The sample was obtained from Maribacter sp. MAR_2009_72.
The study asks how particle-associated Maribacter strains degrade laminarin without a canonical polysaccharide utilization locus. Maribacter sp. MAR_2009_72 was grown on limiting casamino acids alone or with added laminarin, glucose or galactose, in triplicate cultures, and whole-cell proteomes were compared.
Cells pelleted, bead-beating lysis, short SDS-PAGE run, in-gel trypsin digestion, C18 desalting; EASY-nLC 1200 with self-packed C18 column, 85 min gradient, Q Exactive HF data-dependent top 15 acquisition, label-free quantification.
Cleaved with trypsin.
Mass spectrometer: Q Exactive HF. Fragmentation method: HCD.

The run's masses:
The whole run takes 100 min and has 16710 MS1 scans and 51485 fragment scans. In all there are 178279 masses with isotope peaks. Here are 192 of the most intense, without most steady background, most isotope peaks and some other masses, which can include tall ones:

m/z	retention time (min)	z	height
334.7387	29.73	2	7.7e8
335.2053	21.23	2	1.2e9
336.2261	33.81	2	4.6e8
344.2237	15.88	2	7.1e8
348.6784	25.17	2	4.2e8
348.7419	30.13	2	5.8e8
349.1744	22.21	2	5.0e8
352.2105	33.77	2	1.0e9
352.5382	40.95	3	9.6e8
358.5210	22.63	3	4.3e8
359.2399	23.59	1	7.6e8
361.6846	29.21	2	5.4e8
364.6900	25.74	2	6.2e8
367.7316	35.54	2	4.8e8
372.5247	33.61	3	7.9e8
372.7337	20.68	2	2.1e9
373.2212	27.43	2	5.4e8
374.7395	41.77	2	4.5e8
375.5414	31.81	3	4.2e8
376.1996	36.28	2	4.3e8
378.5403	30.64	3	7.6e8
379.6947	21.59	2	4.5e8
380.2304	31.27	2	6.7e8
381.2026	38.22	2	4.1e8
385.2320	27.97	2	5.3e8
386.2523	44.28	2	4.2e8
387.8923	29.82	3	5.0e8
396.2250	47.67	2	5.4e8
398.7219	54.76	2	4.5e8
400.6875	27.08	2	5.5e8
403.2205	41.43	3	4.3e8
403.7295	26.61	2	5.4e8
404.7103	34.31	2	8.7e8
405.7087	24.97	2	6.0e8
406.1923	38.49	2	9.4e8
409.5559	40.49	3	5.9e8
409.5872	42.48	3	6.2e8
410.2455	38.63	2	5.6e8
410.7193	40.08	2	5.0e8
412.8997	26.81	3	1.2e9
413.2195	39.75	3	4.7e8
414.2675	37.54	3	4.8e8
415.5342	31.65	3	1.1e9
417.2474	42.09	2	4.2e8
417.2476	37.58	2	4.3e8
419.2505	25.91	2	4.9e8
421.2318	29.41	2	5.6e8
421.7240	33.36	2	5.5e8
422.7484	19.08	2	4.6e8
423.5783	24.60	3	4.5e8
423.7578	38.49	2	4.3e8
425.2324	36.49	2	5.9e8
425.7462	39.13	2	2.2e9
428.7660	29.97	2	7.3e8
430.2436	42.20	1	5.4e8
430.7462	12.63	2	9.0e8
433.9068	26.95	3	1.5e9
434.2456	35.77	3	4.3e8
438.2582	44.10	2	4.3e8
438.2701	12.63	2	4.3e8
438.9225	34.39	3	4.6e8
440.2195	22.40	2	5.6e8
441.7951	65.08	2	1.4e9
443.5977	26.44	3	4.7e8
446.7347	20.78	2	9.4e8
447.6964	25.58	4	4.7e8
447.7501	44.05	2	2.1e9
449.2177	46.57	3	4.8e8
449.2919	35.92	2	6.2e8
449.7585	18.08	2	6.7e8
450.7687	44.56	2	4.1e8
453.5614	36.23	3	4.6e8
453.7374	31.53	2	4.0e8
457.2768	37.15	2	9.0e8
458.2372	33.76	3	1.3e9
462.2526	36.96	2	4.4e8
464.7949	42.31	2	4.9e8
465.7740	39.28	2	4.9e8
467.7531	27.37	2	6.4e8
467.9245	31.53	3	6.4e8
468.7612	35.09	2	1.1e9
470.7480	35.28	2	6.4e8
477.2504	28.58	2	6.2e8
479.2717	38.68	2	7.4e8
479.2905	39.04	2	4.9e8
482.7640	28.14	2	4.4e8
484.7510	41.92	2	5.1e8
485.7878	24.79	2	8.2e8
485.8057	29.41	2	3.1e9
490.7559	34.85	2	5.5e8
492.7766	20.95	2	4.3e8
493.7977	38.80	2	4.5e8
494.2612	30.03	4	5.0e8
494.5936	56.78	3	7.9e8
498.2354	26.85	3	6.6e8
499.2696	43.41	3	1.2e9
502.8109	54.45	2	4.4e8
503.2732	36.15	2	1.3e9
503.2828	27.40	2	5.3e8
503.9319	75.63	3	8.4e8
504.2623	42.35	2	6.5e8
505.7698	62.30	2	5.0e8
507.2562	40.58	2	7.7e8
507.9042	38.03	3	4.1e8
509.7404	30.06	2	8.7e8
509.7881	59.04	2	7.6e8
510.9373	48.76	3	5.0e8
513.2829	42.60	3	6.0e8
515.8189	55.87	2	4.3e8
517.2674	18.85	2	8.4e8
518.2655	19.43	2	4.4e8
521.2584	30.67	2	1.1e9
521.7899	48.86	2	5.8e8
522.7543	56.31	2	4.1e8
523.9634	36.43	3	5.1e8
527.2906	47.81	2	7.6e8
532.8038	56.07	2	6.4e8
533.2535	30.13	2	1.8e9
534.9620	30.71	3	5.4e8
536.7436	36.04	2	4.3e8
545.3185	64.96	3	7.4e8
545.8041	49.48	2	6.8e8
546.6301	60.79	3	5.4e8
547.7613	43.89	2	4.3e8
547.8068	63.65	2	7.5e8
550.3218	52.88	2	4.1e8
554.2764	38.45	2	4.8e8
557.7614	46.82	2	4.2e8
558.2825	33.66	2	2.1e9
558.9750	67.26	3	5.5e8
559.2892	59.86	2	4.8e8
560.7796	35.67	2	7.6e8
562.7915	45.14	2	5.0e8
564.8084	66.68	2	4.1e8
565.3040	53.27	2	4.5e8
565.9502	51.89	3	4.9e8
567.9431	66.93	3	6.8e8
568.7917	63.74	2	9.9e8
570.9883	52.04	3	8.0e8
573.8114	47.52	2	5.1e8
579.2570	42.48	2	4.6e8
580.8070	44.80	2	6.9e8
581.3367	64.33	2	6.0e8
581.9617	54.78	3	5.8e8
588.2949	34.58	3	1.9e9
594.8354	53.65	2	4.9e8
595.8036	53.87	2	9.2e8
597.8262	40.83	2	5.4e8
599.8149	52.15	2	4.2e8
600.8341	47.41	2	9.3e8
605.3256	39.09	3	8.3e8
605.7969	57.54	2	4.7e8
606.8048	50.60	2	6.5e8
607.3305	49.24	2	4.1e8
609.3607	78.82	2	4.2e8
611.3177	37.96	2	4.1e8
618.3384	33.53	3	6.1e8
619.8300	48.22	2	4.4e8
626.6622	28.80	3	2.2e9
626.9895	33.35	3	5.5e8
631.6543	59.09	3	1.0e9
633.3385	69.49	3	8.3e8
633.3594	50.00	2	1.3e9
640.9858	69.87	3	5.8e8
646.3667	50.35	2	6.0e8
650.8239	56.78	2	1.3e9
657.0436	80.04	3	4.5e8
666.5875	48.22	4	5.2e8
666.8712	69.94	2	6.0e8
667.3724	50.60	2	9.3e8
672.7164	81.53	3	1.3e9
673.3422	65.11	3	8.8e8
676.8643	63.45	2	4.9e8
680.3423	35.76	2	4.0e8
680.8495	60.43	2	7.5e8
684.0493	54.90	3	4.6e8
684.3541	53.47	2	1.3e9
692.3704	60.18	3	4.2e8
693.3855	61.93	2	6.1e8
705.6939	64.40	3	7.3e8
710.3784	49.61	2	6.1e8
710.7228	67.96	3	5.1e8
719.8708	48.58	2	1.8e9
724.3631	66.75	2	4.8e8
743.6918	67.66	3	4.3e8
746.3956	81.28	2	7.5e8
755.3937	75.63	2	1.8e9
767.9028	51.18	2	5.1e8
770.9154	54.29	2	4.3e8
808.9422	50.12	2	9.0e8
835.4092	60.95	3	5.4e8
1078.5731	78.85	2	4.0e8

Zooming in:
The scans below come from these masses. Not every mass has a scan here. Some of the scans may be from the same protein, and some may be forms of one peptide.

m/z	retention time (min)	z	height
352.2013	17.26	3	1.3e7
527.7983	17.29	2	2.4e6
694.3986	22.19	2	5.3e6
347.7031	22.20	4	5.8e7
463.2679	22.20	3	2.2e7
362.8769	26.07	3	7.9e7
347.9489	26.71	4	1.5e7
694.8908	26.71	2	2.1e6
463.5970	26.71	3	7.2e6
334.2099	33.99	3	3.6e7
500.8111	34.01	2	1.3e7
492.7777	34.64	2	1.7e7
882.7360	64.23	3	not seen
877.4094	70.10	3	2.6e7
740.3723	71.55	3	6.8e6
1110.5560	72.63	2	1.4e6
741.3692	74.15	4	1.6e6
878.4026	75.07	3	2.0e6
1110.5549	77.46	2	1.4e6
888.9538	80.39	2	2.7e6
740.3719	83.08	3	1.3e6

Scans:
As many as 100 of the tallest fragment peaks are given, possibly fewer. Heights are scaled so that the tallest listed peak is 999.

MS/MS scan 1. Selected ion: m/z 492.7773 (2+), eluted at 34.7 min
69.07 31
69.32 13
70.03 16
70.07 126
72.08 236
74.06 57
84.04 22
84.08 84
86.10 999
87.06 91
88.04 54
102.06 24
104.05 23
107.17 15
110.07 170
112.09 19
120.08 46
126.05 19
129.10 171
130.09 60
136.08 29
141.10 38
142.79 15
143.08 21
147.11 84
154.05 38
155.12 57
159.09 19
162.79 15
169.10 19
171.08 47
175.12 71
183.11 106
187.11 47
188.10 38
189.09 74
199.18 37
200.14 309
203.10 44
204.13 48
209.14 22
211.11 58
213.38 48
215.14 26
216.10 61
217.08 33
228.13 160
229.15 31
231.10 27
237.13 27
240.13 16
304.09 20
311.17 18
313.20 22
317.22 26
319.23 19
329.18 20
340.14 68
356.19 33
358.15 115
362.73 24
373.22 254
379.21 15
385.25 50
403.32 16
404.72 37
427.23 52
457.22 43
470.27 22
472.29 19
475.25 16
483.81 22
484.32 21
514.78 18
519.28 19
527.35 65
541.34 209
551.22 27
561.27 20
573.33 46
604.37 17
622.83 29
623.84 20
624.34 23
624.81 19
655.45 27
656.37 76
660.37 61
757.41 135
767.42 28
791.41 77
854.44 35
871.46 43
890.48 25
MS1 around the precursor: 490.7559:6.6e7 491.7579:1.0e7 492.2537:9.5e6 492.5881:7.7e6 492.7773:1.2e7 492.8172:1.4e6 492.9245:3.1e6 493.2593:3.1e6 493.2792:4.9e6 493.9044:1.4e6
Call: INTDGVRPL
Est. probability: 99%
Other contenders: none in contention
Fragment ions: 86.10 L/I immonium; 200.14 a2; 72.08 V immonium; 541.34 y5; 228.13 b2; 757.41 y7; 70.07 P immonium; 87.06 N immonium; 656.37 y6; 189.09 internal TD-CO; 216.10 internal NT; 211.11 b2-NH3; 74.06 T immonium; 88.04 D immonium; 427.23 b8^2; 385.25 y3; 871.46 y8; 188.10 internal NT-CO; 854.44 y8-NH3; 217.08 internal TD; 229.15 y2; 313.20 internal GVR; 484.32 y4; 329.18 b3; 112.09 R-NH3 immonium; 311.17 b3-H2O; 379.21 y7^2
Likely co-fragmented peptide: NLGYHVMSTVPTR, charge 3, m/z 492.25; its peaks: 175.12 y1; 373.22 y3; 472.29 y4; 573.33 y5; 660.37 y6; 791.41 y7

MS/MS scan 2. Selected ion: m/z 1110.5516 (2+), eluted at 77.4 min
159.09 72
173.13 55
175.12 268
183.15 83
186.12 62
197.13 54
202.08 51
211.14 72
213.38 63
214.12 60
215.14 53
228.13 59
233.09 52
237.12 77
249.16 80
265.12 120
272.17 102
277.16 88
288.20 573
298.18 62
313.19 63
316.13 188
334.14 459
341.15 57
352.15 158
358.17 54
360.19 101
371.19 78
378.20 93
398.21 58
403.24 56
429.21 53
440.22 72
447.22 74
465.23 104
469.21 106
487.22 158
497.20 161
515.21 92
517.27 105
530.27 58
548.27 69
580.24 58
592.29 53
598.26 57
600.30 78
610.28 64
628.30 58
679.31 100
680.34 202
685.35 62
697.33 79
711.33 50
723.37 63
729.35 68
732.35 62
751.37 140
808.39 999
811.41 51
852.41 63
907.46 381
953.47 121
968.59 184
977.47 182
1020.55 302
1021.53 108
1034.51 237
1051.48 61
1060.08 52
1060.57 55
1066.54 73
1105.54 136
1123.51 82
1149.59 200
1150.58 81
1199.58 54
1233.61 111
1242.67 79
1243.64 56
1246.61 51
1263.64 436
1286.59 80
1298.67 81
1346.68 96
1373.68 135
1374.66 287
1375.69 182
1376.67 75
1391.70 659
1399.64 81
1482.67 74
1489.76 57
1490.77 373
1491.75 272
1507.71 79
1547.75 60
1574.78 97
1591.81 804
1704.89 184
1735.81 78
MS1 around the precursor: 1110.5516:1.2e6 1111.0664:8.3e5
Call: YSTYITVQNELVGAYNDLR with an M+1 precursor
Est. probability: 99%
Other contenders: none in contention
Protein: Biopolymer transport protein ExbD (SAMN05192540_1709, A0A1H4MPJ3, Maribacter dokdonensis)
Fragment ions: 808.39 y7; 1591.81 y14; 1391.70 y12; 288.20 y2; 334.14 b3-H2O; 1263.64 y11; 907.46 y8; 1490.77 y13; 1020.55 y9; 1374.66 y12-NH3; 175.12 y1; 680.34 y5; 1149.59 y10; 1704.89 y15; 497.20 b4-H2O; 352.15 b3; 487.22 a4; 751.37 y6; 1373.68 y12-H2O; 265.12 internal TY; 517.27 y4; 465.23 internal STYI; 360.19 internal TYI-H2O; 1574.78 y14-NH3; 378.20 internal TYI; 515.21 b4; 277.16 internal YI; 249.16 internal YI-CO; 600.30 a5; 237.12 internal TY-CO; 729.35 b6; 610.28 b5-H2O; 228.13 internal VQ; 628.30 b5; 403.24 y3; 197.13 internal IT-H2O; 215.14 internal IT; 233.09 b2-H2O; 1246.61 y11-NH3; 711.33 b6-H2O

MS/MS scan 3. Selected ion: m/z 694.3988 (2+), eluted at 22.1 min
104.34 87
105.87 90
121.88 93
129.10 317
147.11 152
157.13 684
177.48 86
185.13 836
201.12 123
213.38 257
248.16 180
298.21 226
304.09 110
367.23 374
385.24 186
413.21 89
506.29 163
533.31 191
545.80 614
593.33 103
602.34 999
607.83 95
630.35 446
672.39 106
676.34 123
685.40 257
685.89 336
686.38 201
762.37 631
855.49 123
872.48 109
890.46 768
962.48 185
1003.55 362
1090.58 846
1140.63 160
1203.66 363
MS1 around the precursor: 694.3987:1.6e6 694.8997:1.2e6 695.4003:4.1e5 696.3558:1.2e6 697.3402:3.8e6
Call: AIISLKNDRETK
Est. probability: 99%
Other contenders: none in contention
Protein: Biopolymer transport protein ExbD (SAMN05192540_1709, A0A1H4MPJ3, Maribacter dokdonensis)
Fragment ions: 602.34 y10^2; 1090.58 y9; 185.13 b2; 890.46 y7; 157.13 a2; 762.37 y6; 545.80 y9^2; 367.23 b4-H2O; 1203.66 y10; 1003.55 y8; 685.89 parent-NH3^2; 129.10 y1-H2O; 685.40 parent-H2O^2; 298.21 b3; 533.31 y4; 385.24 b4; 248.16 y2; 1140.63 b10; 147.11 y1; 201.12 internal IS; 855.49 b8; 593.33 y10-H2O^2

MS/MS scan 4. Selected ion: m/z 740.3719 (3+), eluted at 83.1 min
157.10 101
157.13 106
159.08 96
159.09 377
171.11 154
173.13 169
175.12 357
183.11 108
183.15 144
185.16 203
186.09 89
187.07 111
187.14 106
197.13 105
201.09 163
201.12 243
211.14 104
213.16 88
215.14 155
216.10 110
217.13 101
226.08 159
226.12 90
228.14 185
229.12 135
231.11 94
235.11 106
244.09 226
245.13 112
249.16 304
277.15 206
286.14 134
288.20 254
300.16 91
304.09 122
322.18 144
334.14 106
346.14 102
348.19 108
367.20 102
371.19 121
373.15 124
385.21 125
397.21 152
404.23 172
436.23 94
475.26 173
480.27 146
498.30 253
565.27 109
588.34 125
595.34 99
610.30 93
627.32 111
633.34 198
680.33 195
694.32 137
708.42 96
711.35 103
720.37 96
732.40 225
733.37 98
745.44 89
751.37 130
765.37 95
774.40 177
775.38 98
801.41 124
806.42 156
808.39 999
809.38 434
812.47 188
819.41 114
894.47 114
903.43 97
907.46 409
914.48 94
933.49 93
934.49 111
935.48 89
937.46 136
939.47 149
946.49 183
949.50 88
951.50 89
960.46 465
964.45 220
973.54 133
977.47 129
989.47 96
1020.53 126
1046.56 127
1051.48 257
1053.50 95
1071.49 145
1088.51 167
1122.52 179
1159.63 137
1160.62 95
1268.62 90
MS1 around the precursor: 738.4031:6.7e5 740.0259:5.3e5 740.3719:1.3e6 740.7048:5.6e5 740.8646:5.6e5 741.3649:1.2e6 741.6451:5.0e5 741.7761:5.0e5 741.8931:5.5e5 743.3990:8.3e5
Call: YSTYITVQNELVGAYNDLR
Est. probability: 90%
Other contenders: none in contention
Protein: Biopolymer transport protein ExbD (SAMN05192540_1709, A0A1H4MPJ3, Maribacter dokdonensis)
Fragment ions: 808.39 y7; 907.46 y8; 175.12 y1; 288.20 y2; 680.33 y5; 751.37 y6; 1020.53 y9; 934.49 y16^2; 334.14 b3-H2O; 711.35 b6-H2O; 733.37 y6-H2O; 1053.50 b9-NH3
Likely co-fragmented peptide: MVDLNAFTVESAMSMIAGTAR, charge 3, m/z 739.02; its peaks: 231.11 b2; 346.14 b3; 475.26 y5; 588.34 y6; 806.42 y8; 937.46 y9

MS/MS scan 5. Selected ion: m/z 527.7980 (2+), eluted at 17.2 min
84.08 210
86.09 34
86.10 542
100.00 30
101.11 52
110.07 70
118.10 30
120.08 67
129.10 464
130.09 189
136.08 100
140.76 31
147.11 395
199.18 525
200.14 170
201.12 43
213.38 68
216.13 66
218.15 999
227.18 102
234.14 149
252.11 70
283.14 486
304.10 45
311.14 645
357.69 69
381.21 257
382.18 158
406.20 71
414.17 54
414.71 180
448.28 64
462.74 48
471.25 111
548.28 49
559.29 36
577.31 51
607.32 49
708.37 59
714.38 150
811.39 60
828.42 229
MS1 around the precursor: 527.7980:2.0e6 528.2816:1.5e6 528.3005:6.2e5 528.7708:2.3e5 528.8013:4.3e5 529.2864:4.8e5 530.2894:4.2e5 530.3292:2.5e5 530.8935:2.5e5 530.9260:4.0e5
Call: LINHETLSK
Est. probability: 99%
Other contenders: none in contention
Fragment ions: 86.10 L/I immonium; 199.18 a2; 129.10 y1-H2O; 147.11 y1; 828.42 y7; 84.08 K-NH3 immonium; 130.09 y1-NH3; 414.71 y7^2; 714.38 y6; 234.14 y2; 471.25 y8^2; 227.18 b2; 406.20 y7-NH3^2; 110.07 H immonium; 252.11 internal NH; 357.69 y6^2; 216.13 y2-H2O; 448.28 y4; 811.39 y7-NH3; 708.37 b6; 101.11 K immonium; 577.31 y5; 607.32 b5; 462.74 y8-NH3^2; 201.12 internal LS

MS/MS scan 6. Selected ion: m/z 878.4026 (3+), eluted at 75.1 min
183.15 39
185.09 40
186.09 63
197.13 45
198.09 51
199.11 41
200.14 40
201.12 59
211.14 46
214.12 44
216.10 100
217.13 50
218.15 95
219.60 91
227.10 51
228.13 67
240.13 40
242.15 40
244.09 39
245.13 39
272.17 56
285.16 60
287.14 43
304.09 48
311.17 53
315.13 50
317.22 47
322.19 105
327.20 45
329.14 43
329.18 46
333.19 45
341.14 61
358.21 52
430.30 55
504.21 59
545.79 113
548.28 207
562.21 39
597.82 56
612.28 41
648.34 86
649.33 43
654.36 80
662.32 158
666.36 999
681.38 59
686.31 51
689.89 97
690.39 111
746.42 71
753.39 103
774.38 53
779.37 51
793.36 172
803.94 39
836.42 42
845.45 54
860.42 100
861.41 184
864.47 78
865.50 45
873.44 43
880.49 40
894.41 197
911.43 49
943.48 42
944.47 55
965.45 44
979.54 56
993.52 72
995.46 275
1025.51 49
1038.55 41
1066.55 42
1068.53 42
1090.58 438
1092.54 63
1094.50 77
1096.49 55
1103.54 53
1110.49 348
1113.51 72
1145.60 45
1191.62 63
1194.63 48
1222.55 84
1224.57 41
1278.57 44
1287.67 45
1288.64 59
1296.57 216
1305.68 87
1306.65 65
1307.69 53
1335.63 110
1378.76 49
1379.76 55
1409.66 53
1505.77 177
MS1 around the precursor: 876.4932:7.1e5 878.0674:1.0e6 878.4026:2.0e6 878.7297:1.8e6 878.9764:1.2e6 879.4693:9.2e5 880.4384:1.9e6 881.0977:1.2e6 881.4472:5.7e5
Call: YKGLGEMN[Deamidated]AEQLWDTTMNPEFR with an M+2 precursor
Est. probability: 85%
Other contenders: YKGLGEMNAEQ[Deamidated]LWDTTMNPEFR with an M+2 precursor [5%]
Fragment ions (top candidate): 1110.49 y9; 995.46 y8; 1296.57 y10; 548.28 y4; 894.41 b8; 793.36 y6; 662.32 y5; 1335.63 b12; 322.19 y2; 648.34 b6; 1222.55 b11; 1094.50 b10; 228.13 internal GLG; 341.14 internal NPE; 504.21 internal WDTT; 1409.66 y11; 779.37 b7; 965.45 b9; 1278.57 y10-H2O

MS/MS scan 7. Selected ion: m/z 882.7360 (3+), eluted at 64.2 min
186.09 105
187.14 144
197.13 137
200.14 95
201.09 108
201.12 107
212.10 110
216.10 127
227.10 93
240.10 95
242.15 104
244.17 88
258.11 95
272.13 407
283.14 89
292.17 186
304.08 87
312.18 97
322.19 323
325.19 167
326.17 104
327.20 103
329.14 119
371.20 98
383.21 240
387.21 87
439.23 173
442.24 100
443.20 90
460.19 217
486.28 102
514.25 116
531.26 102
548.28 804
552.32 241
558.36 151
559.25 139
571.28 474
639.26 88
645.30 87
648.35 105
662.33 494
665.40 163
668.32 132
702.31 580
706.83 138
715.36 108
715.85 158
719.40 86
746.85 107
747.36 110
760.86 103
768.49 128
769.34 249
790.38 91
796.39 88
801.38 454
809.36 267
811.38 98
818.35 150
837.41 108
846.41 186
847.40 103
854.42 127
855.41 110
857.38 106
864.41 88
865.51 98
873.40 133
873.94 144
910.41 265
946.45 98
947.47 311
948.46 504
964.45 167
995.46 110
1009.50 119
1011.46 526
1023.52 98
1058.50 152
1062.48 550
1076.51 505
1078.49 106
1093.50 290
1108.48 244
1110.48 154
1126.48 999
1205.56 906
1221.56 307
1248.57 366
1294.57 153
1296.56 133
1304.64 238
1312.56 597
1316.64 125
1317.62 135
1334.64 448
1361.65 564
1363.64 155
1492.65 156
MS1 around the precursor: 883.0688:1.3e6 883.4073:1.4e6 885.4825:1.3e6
Call: YKGLGEMNAEQLWDTTM[Oxidation]NPEFR
Est. probability: 99%
Other contenders: none in contention
Fragment ions: 1126.48 y9; 548.28 y4; 1312.56 y10; 1011.46 y8; 662.33 y5; 1334.64 b12; 1248.57 y10-CH4SO; 322.19 y2; 1221.56 b11; 1093.50 b10; 809.36 y6; 910.41 y7; 1108.48 y9-H2O; 846.41 y7-CH4SO; 292.17 b2; 964.45 b9; 1294.57 y10-H2O; 1317.62 b12-NH3; 1316.64 b12-H2O; 329.14 internal AEQ; 760.86 b13^2; 531.26 y4-NH3; 946.45 b9-H2O; 645.30 y5-NH3
Likely co-fragmented peptide: AAEMGVEQFVMGMAHR, charge 2, m/z 882.40; its peaks: 272.13 b3; 312.18 y2; 383.21 y3; 460.19 b5; 571.28 y5; 1076.51 y9; 1205.56 y10; 1361.65 y12

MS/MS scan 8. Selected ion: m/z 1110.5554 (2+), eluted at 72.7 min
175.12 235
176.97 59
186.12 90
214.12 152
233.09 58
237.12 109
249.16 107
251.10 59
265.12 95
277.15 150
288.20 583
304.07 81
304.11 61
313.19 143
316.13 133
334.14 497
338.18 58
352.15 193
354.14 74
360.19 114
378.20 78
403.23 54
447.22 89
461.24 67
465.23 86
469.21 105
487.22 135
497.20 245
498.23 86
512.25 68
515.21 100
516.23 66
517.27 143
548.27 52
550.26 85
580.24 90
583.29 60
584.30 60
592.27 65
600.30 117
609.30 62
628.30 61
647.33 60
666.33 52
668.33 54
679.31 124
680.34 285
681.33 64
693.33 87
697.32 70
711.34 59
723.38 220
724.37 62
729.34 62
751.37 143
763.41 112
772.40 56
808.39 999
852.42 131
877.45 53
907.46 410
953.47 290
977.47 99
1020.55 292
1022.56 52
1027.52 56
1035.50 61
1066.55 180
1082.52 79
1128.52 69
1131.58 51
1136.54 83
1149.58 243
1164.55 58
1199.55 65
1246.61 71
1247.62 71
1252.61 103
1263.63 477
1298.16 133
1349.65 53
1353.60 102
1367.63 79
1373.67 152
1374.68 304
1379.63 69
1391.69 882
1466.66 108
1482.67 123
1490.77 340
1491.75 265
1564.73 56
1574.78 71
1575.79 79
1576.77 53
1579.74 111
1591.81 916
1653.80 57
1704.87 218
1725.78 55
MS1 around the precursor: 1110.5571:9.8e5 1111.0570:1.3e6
Call: YSTYITVQNELVGAYNDLR with an M+1 precursor
Est. probability: 99%
Other contenders: none in contention
Protein: Biopolymer transport protein ExbD (SAMN05192540_1709, A0A1H4MPJ3, Maribacter dokdonensis)
Fragment ions: 808.39 y7; 1591.81 y14; 1391.69 y12; 288.20 y2; 334.14 b3-H2O; 1263.63 y11; 907.46 y8; 1490.77 y13; 1374.68 y12-H2O M+1; 1020.55 y9; 680.34 y5; 497.20 b4-H2O; 1149.58 y10; 175.12 y1; 352.15 b3; 1373.67 y12-H2O; 277.15 internal YI; 517.27 y4; 751.37 y6; 487.22 a4; 600.30 a5; 360.19 internal TYI-H2O; 237.12 internal TY-CO; 249.16 internal YI-CO; 515.21 b4; 265.12 internal TY; 465.23 internal STYI; 378.20 internal TYI; 1246.61 y11-NH3; 1574.78 y14-NH3; 1199.55 b10; 729.34 b6; 628.30 b5; 711.34 b6-H2O; 251.10 b2; 233.09 b2-H2O; 403.23 y3; 1131.58 y10-H2O

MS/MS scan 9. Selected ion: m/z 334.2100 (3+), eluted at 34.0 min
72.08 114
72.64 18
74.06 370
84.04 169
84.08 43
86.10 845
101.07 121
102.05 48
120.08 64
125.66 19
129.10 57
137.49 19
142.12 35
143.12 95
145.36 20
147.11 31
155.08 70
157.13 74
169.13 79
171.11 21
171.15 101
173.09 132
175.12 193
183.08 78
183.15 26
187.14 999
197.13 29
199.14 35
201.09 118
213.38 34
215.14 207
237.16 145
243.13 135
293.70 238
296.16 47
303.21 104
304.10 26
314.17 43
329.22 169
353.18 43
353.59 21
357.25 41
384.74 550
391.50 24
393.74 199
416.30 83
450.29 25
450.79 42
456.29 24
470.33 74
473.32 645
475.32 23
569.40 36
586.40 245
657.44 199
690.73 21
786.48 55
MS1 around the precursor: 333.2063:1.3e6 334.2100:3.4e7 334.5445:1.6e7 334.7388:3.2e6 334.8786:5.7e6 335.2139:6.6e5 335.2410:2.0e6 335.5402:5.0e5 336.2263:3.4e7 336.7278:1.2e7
Call: TLEALGLKR
Est. probability: 99%
Other contenders: none in contention
Protein: Large ribosomal subunit protein uL30 (rpmD, A0A1H4NBD3, Maribacter dokdonensis)
Fragment ions: 187.14 a2; 86.10 L/I immonium; 473.32 y4; 384.74 y7-H2O^2; 74.06 a1; 586.40 y5; 293.70 y5^2; 215.14 b2; 393.74 y7^2; 657.44 y6; 175.12 y1; 84.04 E-H2O immonium; 329.22 y6^2; 237.16 y4^2; 243.13 internal LE; 173.09 internal EA-CO; 201.09 internal EA; 303.21 y2; 143.12 internal LG-CO; 416.30 y3; 183.08 internal EA-H2O; 786.48 y7; 102.05 E immonium; 296.16 internal LEA-H2O; 314.17 internal LEA; 84.08 K-NH3 immonium; 197.13 b2-H2O; 450.29 y8^2; 171.11 internal LG

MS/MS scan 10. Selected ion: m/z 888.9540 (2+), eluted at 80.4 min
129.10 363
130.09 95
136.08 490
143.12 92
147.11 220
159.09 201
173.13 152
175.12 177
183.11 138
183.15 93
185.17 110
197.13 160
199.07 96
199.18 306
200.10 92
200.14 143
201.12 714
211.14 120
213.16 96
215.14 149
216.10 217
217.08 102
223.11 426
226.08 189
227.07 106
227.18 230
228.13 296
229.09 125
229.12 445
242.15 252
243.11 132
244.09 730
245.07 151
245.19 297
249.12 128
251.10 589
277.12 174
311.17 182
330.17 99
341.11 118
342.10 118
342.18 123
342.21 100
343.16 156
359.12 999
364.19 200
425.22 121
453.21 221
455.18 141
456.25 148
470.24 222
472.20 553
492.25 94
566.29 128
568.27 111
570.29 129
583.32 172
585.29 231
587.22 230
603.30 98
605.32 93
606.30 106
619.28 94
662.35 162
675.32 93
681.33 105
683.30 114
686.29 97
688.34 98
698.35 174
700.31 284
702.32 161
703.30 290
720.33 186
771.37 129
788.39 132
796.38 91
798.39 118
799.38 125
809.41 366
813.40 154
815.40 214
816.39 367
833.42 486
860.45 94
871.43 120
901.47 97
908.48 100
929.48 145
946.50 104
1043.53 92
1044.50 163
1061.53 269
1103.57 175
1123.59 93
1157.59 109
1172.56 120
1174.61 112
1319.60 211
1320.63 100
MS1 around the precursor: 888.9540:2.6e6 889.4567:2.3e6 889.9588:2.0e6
Call: SYIQNNILDINEDLL
Est. probability: 99%
Other contenders: none in contention
Fragment ions: 359.12 internal NED; 251.10 b2; 472.20 internal DINE; 136.08 Y immonium; 833.42 b7; 223.11 a2; 816.39 b7-NH3; 245.19 y2; 703.30 b6-NH3; 1061.53 b9; 585.29 y5-H2O; 227.18 y2-H2O; 470.24 internal IQNN; 815.40 b7-H2O; 364.19 b3; 720.33 b6; 1044.50 b9-NH3; 702.32 b6-H2O; 343.16 internal DIN; 813.40 y7-H2O; 456.25 internal NILD; 929.48 b8-NH3; 342.18 internal NNI; 341.11 internal NED-H2O; 1174.61 b10; 1157.59 b10-NH3; 606.30 b5; 946.50 b8; 342.21 y3-H2O; 603.30 y5; 492.25 b4; 1043.53 b9-H2O

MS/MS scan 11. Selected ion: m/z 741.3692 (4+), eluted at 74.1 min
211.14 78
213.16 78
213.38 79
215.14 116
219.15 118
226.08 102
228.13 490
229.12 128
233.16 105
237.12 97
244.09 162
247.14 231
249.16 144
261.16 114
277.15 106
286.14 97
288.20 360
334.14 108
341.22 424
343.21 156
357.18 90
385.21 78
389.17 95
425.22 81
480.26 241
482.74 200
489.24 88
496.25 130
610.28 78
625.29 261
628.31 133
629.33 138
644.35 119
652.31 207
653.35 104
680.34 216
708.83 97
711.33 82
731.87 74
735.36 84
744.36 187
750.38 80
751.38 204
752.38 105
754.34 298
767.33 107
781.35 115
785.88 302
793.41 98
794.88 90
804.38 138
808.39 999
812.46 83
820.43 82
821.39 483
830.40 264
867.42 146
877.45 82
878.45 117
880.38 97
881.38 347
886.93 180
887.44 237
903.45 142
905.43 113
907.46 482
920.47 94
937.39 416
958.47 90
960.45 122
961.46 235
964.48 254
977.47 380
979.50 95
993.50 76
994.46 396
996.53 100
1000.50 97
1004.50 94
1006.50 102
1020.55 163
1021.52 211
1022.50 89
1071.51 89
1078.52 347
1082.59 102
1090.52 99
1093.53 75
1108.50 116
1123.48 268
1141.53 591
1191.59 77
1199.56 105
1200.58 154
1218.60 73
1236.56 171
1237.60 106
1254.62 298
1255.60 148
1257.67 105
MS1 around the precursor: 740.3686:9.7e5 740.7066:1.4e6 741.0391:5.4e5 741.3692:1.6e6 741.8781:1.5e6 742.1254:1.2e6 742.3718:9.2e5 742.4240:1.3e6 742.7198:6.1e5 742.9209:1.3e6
Relative to scan 4, the neutral mass is about 743.35 Da heavier. The peaks in common include that scan's y2, y5, y6, y7, y8 and y9.
Call: NDRETKYSTYITVQNELVGAYNDLR
Est. probability: 90%
Other contenders: none in contention
Protein: Biopolymer transport protein ExbD (SAMN05192540_1709, A0A1H4MPJ3, Maribacter dokdonensis)
Fragment ions: 808.39 y7; 907.46 y8; 994.46 b8; 288.20 y2; 680.34 y5; 751.38 y6; 744.36 b6; 1020.55 y9

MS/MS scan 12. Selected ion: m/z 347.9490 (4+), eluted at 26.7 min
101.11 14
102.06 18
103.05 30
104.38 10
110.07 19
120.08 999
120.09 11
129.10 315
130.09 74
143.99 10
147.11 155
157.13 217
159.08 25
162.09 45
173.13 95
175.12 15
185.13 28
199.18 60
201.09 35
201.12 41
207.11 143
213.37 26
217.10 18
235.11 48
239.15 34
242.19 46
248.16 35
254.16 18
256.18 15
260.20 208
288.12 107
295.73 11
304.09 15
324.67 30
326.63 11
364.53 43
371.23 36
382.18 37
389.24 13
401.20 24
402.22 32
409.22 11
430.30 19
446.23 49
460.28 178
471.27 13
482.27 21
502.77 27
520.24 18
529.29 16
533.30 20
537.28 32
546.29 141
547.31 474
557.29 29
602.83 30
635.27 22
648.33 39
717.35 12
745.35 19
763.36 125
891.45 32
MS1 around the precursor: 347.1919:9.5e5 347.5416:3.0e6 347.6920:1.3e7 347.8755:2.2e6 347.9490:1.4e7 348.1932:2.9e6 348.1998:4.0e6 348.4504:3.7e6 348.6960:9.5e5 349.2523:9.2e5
Against scan 3, this peptide measures about 0.98 Da heavier. Recurring here: scan 3's b2, y1, y2 and y4. Shifted by that mass, divided by the ion's charge: scan 3's y6 to 763.36, y7 to 891.45, y9^2 to 546.29, y10^2 to 602.83.
Call: AIISLKN[Deamidated]DRETK
Est. probability: 99%
Other contenders: none in contention
Protein: Biopolymer transport protein ExbD (SAMN05192540_1709, A0A1H4MPJ3, Maribacter dokdonensis)
Fragment ions: 129.10 y1-H2O; 157.13 a2; 147.11 y1; 546.29 y9^2; 763.36 y6; 130.09 y1-NH3; 446.23 y7^2; 364.53 y9^3; 648.33 y5; 382.18 y6^2; 371.23 b7^2; 248.16 y2; 891.45 y7; 537.28 y9-H2O^2; 402.22 y10^3; 324.67 y5^2; 602.83 y10^2; 185.13 b2; 502.77 y8^2; 533.30 y4; 745.35 y6-H2O; 102.06 E immonium; 101.11 K immonium

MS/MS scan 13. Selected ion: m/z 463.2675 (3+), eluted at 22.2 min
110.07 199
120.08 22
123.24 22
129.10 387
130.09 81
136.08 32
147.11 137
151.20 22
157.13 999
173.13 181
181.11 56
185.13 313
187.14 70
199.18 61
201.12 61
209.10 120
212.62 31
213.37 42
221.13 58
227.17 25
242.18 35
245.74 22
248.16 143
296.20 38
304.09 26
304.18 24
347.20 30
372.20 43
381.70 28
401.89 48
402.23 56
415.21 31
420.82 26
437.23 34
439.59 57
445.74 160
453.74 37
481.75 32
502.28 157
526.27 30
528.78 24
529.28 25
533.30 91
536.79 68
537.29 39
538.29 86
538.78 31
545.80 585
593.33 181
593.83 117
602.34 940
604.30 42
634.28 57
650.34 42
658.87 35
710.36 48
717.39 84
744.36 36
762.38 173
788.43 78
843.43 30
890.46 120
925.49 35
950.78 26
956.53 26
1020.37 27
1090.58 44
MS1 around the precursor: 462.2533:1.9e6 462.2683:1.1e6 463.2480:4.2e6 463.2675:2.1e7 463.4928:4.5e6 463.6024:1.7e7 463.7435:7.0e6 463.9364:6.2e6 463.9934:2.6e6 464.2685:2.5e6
Same neutral mass as scan 3, in a different charge state and at about the same time. Recurring here: scan 3's y1, y2, y4, y6, y7, y9, y9^2 and y10^2.
Call: AIISLKNDRETK
Est. probability: 99%
Other contenders: none in contention
Protein: Biopolymer transport protein ExbD (SAMN05192540_1709, A0A1H4MPJ3, Maribacter dokdonensis)
Fragment ions: 157.13 a2; 602.34 y10^2; 545.80 y9^2; 129.10 y1-H2O; 185.13 b2; 593.33 y10-H2O^2; 173.13 internal IS-CO; 762.38 y6; 445.74 y7^2; 502.28 y8^2; 248.16 y2; 147.11 y1; 890.46 y7; 593.83 y10-NH3^2; 533.30 y4; 130.09 y1-NH3; 536.79 y9-H2O^2; 201.12 internal IS; 199.18 internal II-CO; 439.59 y11^3; 402.23 y10^3 M+1; 401.89 y10^3; 1090.58 y9; 537.29 y9-NH3^2; 744.36 y6-H2O; 658.87 y11^2; 242.18 internal LK; 437.23 y7-NH3^2; 381.70 y6^2; 227.17 internal II

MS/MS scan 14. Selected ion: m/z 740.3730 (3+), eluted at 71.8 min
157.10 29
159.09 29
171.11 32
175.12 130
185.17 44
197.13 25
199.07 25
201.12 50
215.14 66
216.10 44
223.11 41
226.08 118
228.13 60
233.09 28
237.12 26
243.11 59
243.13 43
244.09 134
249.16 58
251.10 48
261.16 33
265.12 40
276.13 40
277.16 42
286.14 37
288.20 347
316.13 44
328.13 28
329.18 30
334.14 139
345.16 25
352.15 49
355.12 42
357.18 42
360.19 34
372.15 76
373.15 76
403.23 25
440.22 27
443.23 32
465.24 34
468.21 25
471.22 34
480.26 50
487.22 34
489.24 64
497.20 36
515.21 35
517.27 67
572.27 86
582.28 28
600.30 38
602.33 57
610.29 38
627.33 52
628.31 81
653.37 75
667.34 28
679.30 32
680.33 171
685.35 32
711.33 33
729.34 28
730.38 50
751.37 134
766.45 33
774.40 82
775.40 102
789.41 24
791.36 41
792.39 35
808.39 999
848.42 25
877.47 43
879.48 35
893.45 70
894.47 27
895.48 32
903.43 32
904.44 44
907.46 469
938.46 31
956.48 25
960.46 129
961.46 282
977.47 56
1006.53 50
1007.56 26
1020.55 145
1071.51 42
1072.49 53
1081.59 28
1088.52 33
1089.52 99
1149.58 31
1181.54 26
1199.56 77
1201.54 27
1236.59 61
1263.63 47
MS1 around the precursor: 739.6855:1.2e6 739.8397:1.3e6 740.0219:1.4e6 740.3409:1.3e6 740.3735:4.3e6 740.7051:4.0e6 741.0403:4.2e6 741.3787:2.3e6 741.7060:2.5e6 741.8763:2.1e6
Same precursor as scan 4, but 11 min earlier. Shared peaks include that scan's y1, y2, y5, y6, y7, y8 and y9.
Call: YSTYITVQNELVGAYNDLR
Est. probability: 99%
Other contenders: none in contention
Protein: Biopolymer transport protein ExbD (SAMN05192540_1709, A0A1H4MPJ3, Maribacter dokdonensis)
Fragment ions: 808.39 y7; 907.46 y8; 288.20 y2; 680.33 y5; 1020.55 y9; 334.14 b3-H2O; 751.37 y6; 244.09 internal NE; 175.12 y1; 226.08 internal NE-H2O; 1199.56 b10; 372.15 internal QNE; 517.27 y4; 215.14 internal IT; 228.13 internal VQ; 243.11 internal QN; 249.16 internal YI-CO; 201.12 internal TV; 352.15 b3; 251.10 b2; 1263.63 y11; 216.10 internal NE-CO; 243.13 internal EL; 277.16 internal YI; 357.18 internal NEL; 223.11 a2; 265.12 internal TY; 610.29 b5-H2O; 497.20 b4-H2O; 515.21 b4; 487.22 a4; 471.22 internal VQNE; 465.24 internal STYI; 711.33 b6-H2O; 443.23 internal TVQN; 1149.58 y10; 938.46 b8-H2O; 329.18 internal TVQ; 157.10 internal VG; 729.34 b6; 233.09 b2-H2O; 1181.54 b10-H2O; 237.12 internal TY-CO; 403.23 y3; 956.48 b8; 197.13 internal IT-H2O

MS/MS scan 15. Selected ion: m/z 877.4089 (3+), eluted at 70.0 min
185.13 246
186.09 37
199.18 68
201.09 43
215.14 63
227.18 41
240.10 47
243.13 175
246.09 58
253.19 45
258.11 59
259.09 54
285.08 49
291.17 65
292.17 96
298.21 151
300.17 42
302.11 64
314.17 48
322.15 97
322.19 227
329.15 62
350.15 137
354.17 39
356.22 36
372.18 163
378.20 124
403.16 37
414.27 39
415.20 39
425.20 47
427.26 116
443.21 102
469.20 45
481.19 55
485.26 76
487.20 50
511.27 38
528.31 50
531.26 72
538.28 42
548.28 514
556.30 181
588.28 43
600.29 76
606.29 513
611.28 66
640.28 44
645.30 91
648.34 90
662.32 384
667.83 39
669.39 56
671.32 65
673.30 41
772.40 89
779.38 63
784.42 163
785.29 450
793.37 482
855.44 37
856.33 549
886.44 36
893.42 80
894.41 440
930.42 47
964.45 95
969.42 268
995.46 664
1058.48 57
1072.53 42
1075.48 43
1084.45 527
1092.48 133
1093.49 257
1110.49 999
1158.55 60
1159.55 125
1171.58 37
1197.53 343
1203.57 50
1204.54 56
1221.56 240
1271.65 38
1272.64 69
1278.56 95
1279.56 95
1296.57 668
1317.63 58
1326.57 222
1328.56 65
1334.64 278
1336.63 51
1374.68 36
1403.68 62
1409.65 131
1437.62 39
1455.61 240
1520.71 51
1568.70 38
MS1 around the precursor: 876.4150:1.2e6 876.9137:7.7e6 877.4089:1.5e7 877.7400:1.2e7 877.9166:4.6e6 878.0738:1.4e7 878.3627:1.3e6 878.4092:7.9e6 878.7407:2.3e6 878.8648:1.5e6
Against scan 7, this peptide measures about 15.98 Da lighter. The peaks in common include scan 7's b2, b9, b10, b11, b12, y2, y4 and y5. Shifted by that mass: that scan's y6 to 793.37, y7 to 894.41, y8 to 995.46, y9 to 1110.49, y10 to 1296.57.
Call: YKGLGEMNAEQLWDTTMNPEFR
Est. probability: 99%
Other contenders: none in contention
Fragment ions: 1110.49 y9; 1296.57 y10; 995.46 y8; 548.28 y4; 793.37 y6; 894.41 y7; 662.32 y5; 1334.64 b12; 1093.49 b10; 1221.56 b11; 322.19 y2; 1092.48 y9-H2O; 1409.65 y11; 292.17 b2; 1279.56 y10-H2O M+1; 1278.56 y10-H2O; 964.45 b9; 645.30 y5-NH3; 648.34 b6; 893.42 b8; 531.26 y4-NH3; 611.28 b11^2; 302.11 internal WD; 779.38 b7; 329.15 internal AEQ; 258.11 internal EQ; 246.09 internal MN; 1204.54 b11-NH3; 240.10 internal EQ-H2O; 640.28 y10-NH3^2; 201.09 internal AE; 1075.48 b10-H2O; 667.83 b12^2; 403.16 internal WDT; 186.09 internal NA
Likely co-fragmented peptide: WYMISNANPWDNLK, charge 2, m/z 876.42; its peaks: 350.15 b2; 481.19 b3; 772.40 y6; 886.44 y7; 1158.55 y10

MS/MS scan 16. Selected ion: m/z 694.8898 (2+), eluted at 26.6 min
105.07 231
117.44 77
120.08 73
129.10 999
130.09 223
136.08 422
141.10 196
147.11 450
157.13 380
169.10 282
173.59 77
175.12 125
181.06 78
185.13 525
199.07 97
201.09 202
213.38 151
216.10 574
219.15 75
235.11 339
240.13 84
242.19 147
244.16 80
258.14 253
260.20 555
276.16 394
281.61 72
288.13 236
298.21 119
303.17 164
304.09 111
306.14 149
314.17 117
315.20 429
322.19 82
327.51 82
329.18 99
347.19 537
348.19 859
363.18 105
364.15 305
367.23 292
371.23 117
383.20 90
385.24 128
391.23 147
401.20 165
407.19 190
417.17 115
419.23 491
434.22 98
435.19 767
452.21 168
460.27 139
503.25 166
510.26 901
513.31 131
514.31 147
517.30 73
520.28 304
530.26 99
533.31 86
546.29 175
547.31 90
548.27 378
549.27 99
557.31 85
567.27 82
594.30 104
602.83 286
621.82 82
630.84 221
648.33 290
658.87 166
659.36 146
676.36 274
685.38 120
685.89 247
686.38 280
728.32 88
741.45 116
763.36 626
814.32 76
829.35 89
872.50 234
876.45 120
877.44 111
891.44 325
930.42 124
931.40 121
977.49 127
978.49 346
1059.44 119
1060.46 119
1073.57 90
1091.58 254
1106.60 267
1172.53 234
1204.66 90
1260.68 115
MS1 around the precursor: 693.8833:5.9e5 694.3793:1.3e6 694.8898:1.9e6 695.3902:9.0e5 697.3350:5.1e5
The same neutral mass as scan 12, at another charge and at about the same time. Recurring here: scan 12's b7^2, y1, y4, y5, y6, y7, y9^2 and y10^2.
Call: AIISLKN[Deamidated]DRETK
Est. probability: 98%
Other contenders: none in contention
Protein: Biopolymer transport protein ExbD (SAMN05192540_1709, A0A1H4MPJ3, Maribacter dokdonensis)
Fragment ions: 129.10 y1-H2O; 763.36 y6; 185.13 b2; 147.11 y1; 157.13 a2; 891.44 y7; 367.23 b4-H2O; 648.33 y5; 602.83 y10^2; 686.38 parent-NH3^2; 1091.58 y9; 685.89 parent-H2O^2; 130.09 y1-NH3; 546.29 y9^2; 385.24 b4; 298.21 b3; 371.23 b7^2; 741.45 b7; 1204.66 y10; 533.31 y4

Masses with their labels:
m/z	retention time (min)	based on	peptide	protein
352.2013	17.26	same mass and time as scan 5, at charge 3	LINHETLSK	-
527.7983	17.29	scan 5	LINHETLSK	-
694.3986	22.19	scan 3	AIISLKNDRETK	Biopolymer transport protein ExbD (A0A1H4MPJ3)
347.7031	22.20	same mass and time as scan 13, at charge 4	AIISLKNDRETK	Biopolymer transport protein ExbD (A0A1H4MPJ3)
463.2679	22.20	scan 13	AIISLKNDRETK	Biopolymer transport protein ExbD (A0A1H4MPJ3)
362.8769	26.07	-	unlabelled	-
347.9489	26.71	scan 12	AIISLKN[Deamidated]DRETK	Biopolymer transport protein ExbD (A0A1H4MPJ3)
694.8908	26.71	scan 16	AIISLKN[Deamidated]DRETK	Biopolymer transport protein ExbD (A0A1H4MPJ3)
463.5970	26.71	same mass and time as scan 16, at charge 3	AIISLKN[Deamidated]DRETK	Biopolymer transport protein ExbD (A0A1H4MPJ3)
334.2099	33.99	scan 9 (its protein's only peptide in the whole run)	TLEALGLKR	rpmD (rests on one peptide)
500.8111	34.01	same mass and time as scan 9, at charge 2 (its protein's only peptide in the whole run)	TLEALGLKR	rpmD (rests on one peptide)
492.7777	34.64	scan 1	INTDGVRPL	-
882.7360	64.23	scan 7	YKGLGEMNAEQLWDTTM[Oxidation]NPEFR	-
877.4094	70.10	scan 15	YKGLGEMNAEQLWDTTMNPEFR	-
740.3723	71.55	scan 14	YSTYITVQNELVGAYNDLR	Biopolymer transport protein ExbD (A0A1H4MPJ3)
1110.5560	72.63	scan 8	YSTYITVQNELVGAYNDLR with an M+1 precursor	Biopolymer transport protein ExbD (A0A1H4MPJ3)
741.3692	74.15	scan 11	NDRETKYSTYITVQNELVGAYNDLR	Biopolymer transport protein ExbD (A0A1H4MPJ3)
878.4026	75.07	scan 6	YKGLGEMN[Deamidated]AEQLWDTTMNPEFR with an M+2 precursor	-
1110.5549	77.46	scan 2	YSTYITVQNELVGAYNDLR with an M+1 precursor	Biopolymer transport protein ExbD (A0A1H4MPJ3)
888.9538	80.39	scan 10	SYIQNNILDINEDLL	-
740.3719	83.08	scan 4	YSTYITVQNELVGAYNDLR	Biopolymer transport protein ExbD (A0A1H4MPJ3)

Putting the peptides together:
- Scans 2, 3, 4, 8, 11, 12, 13, 14 and 16: 3 peptides of Biopolymer transport protein ExbD (SAMN05192540_1709, A0A1H4MPJ3, Maribacter dokdonensis). These scans cover residues 116-146 of its 201 residues.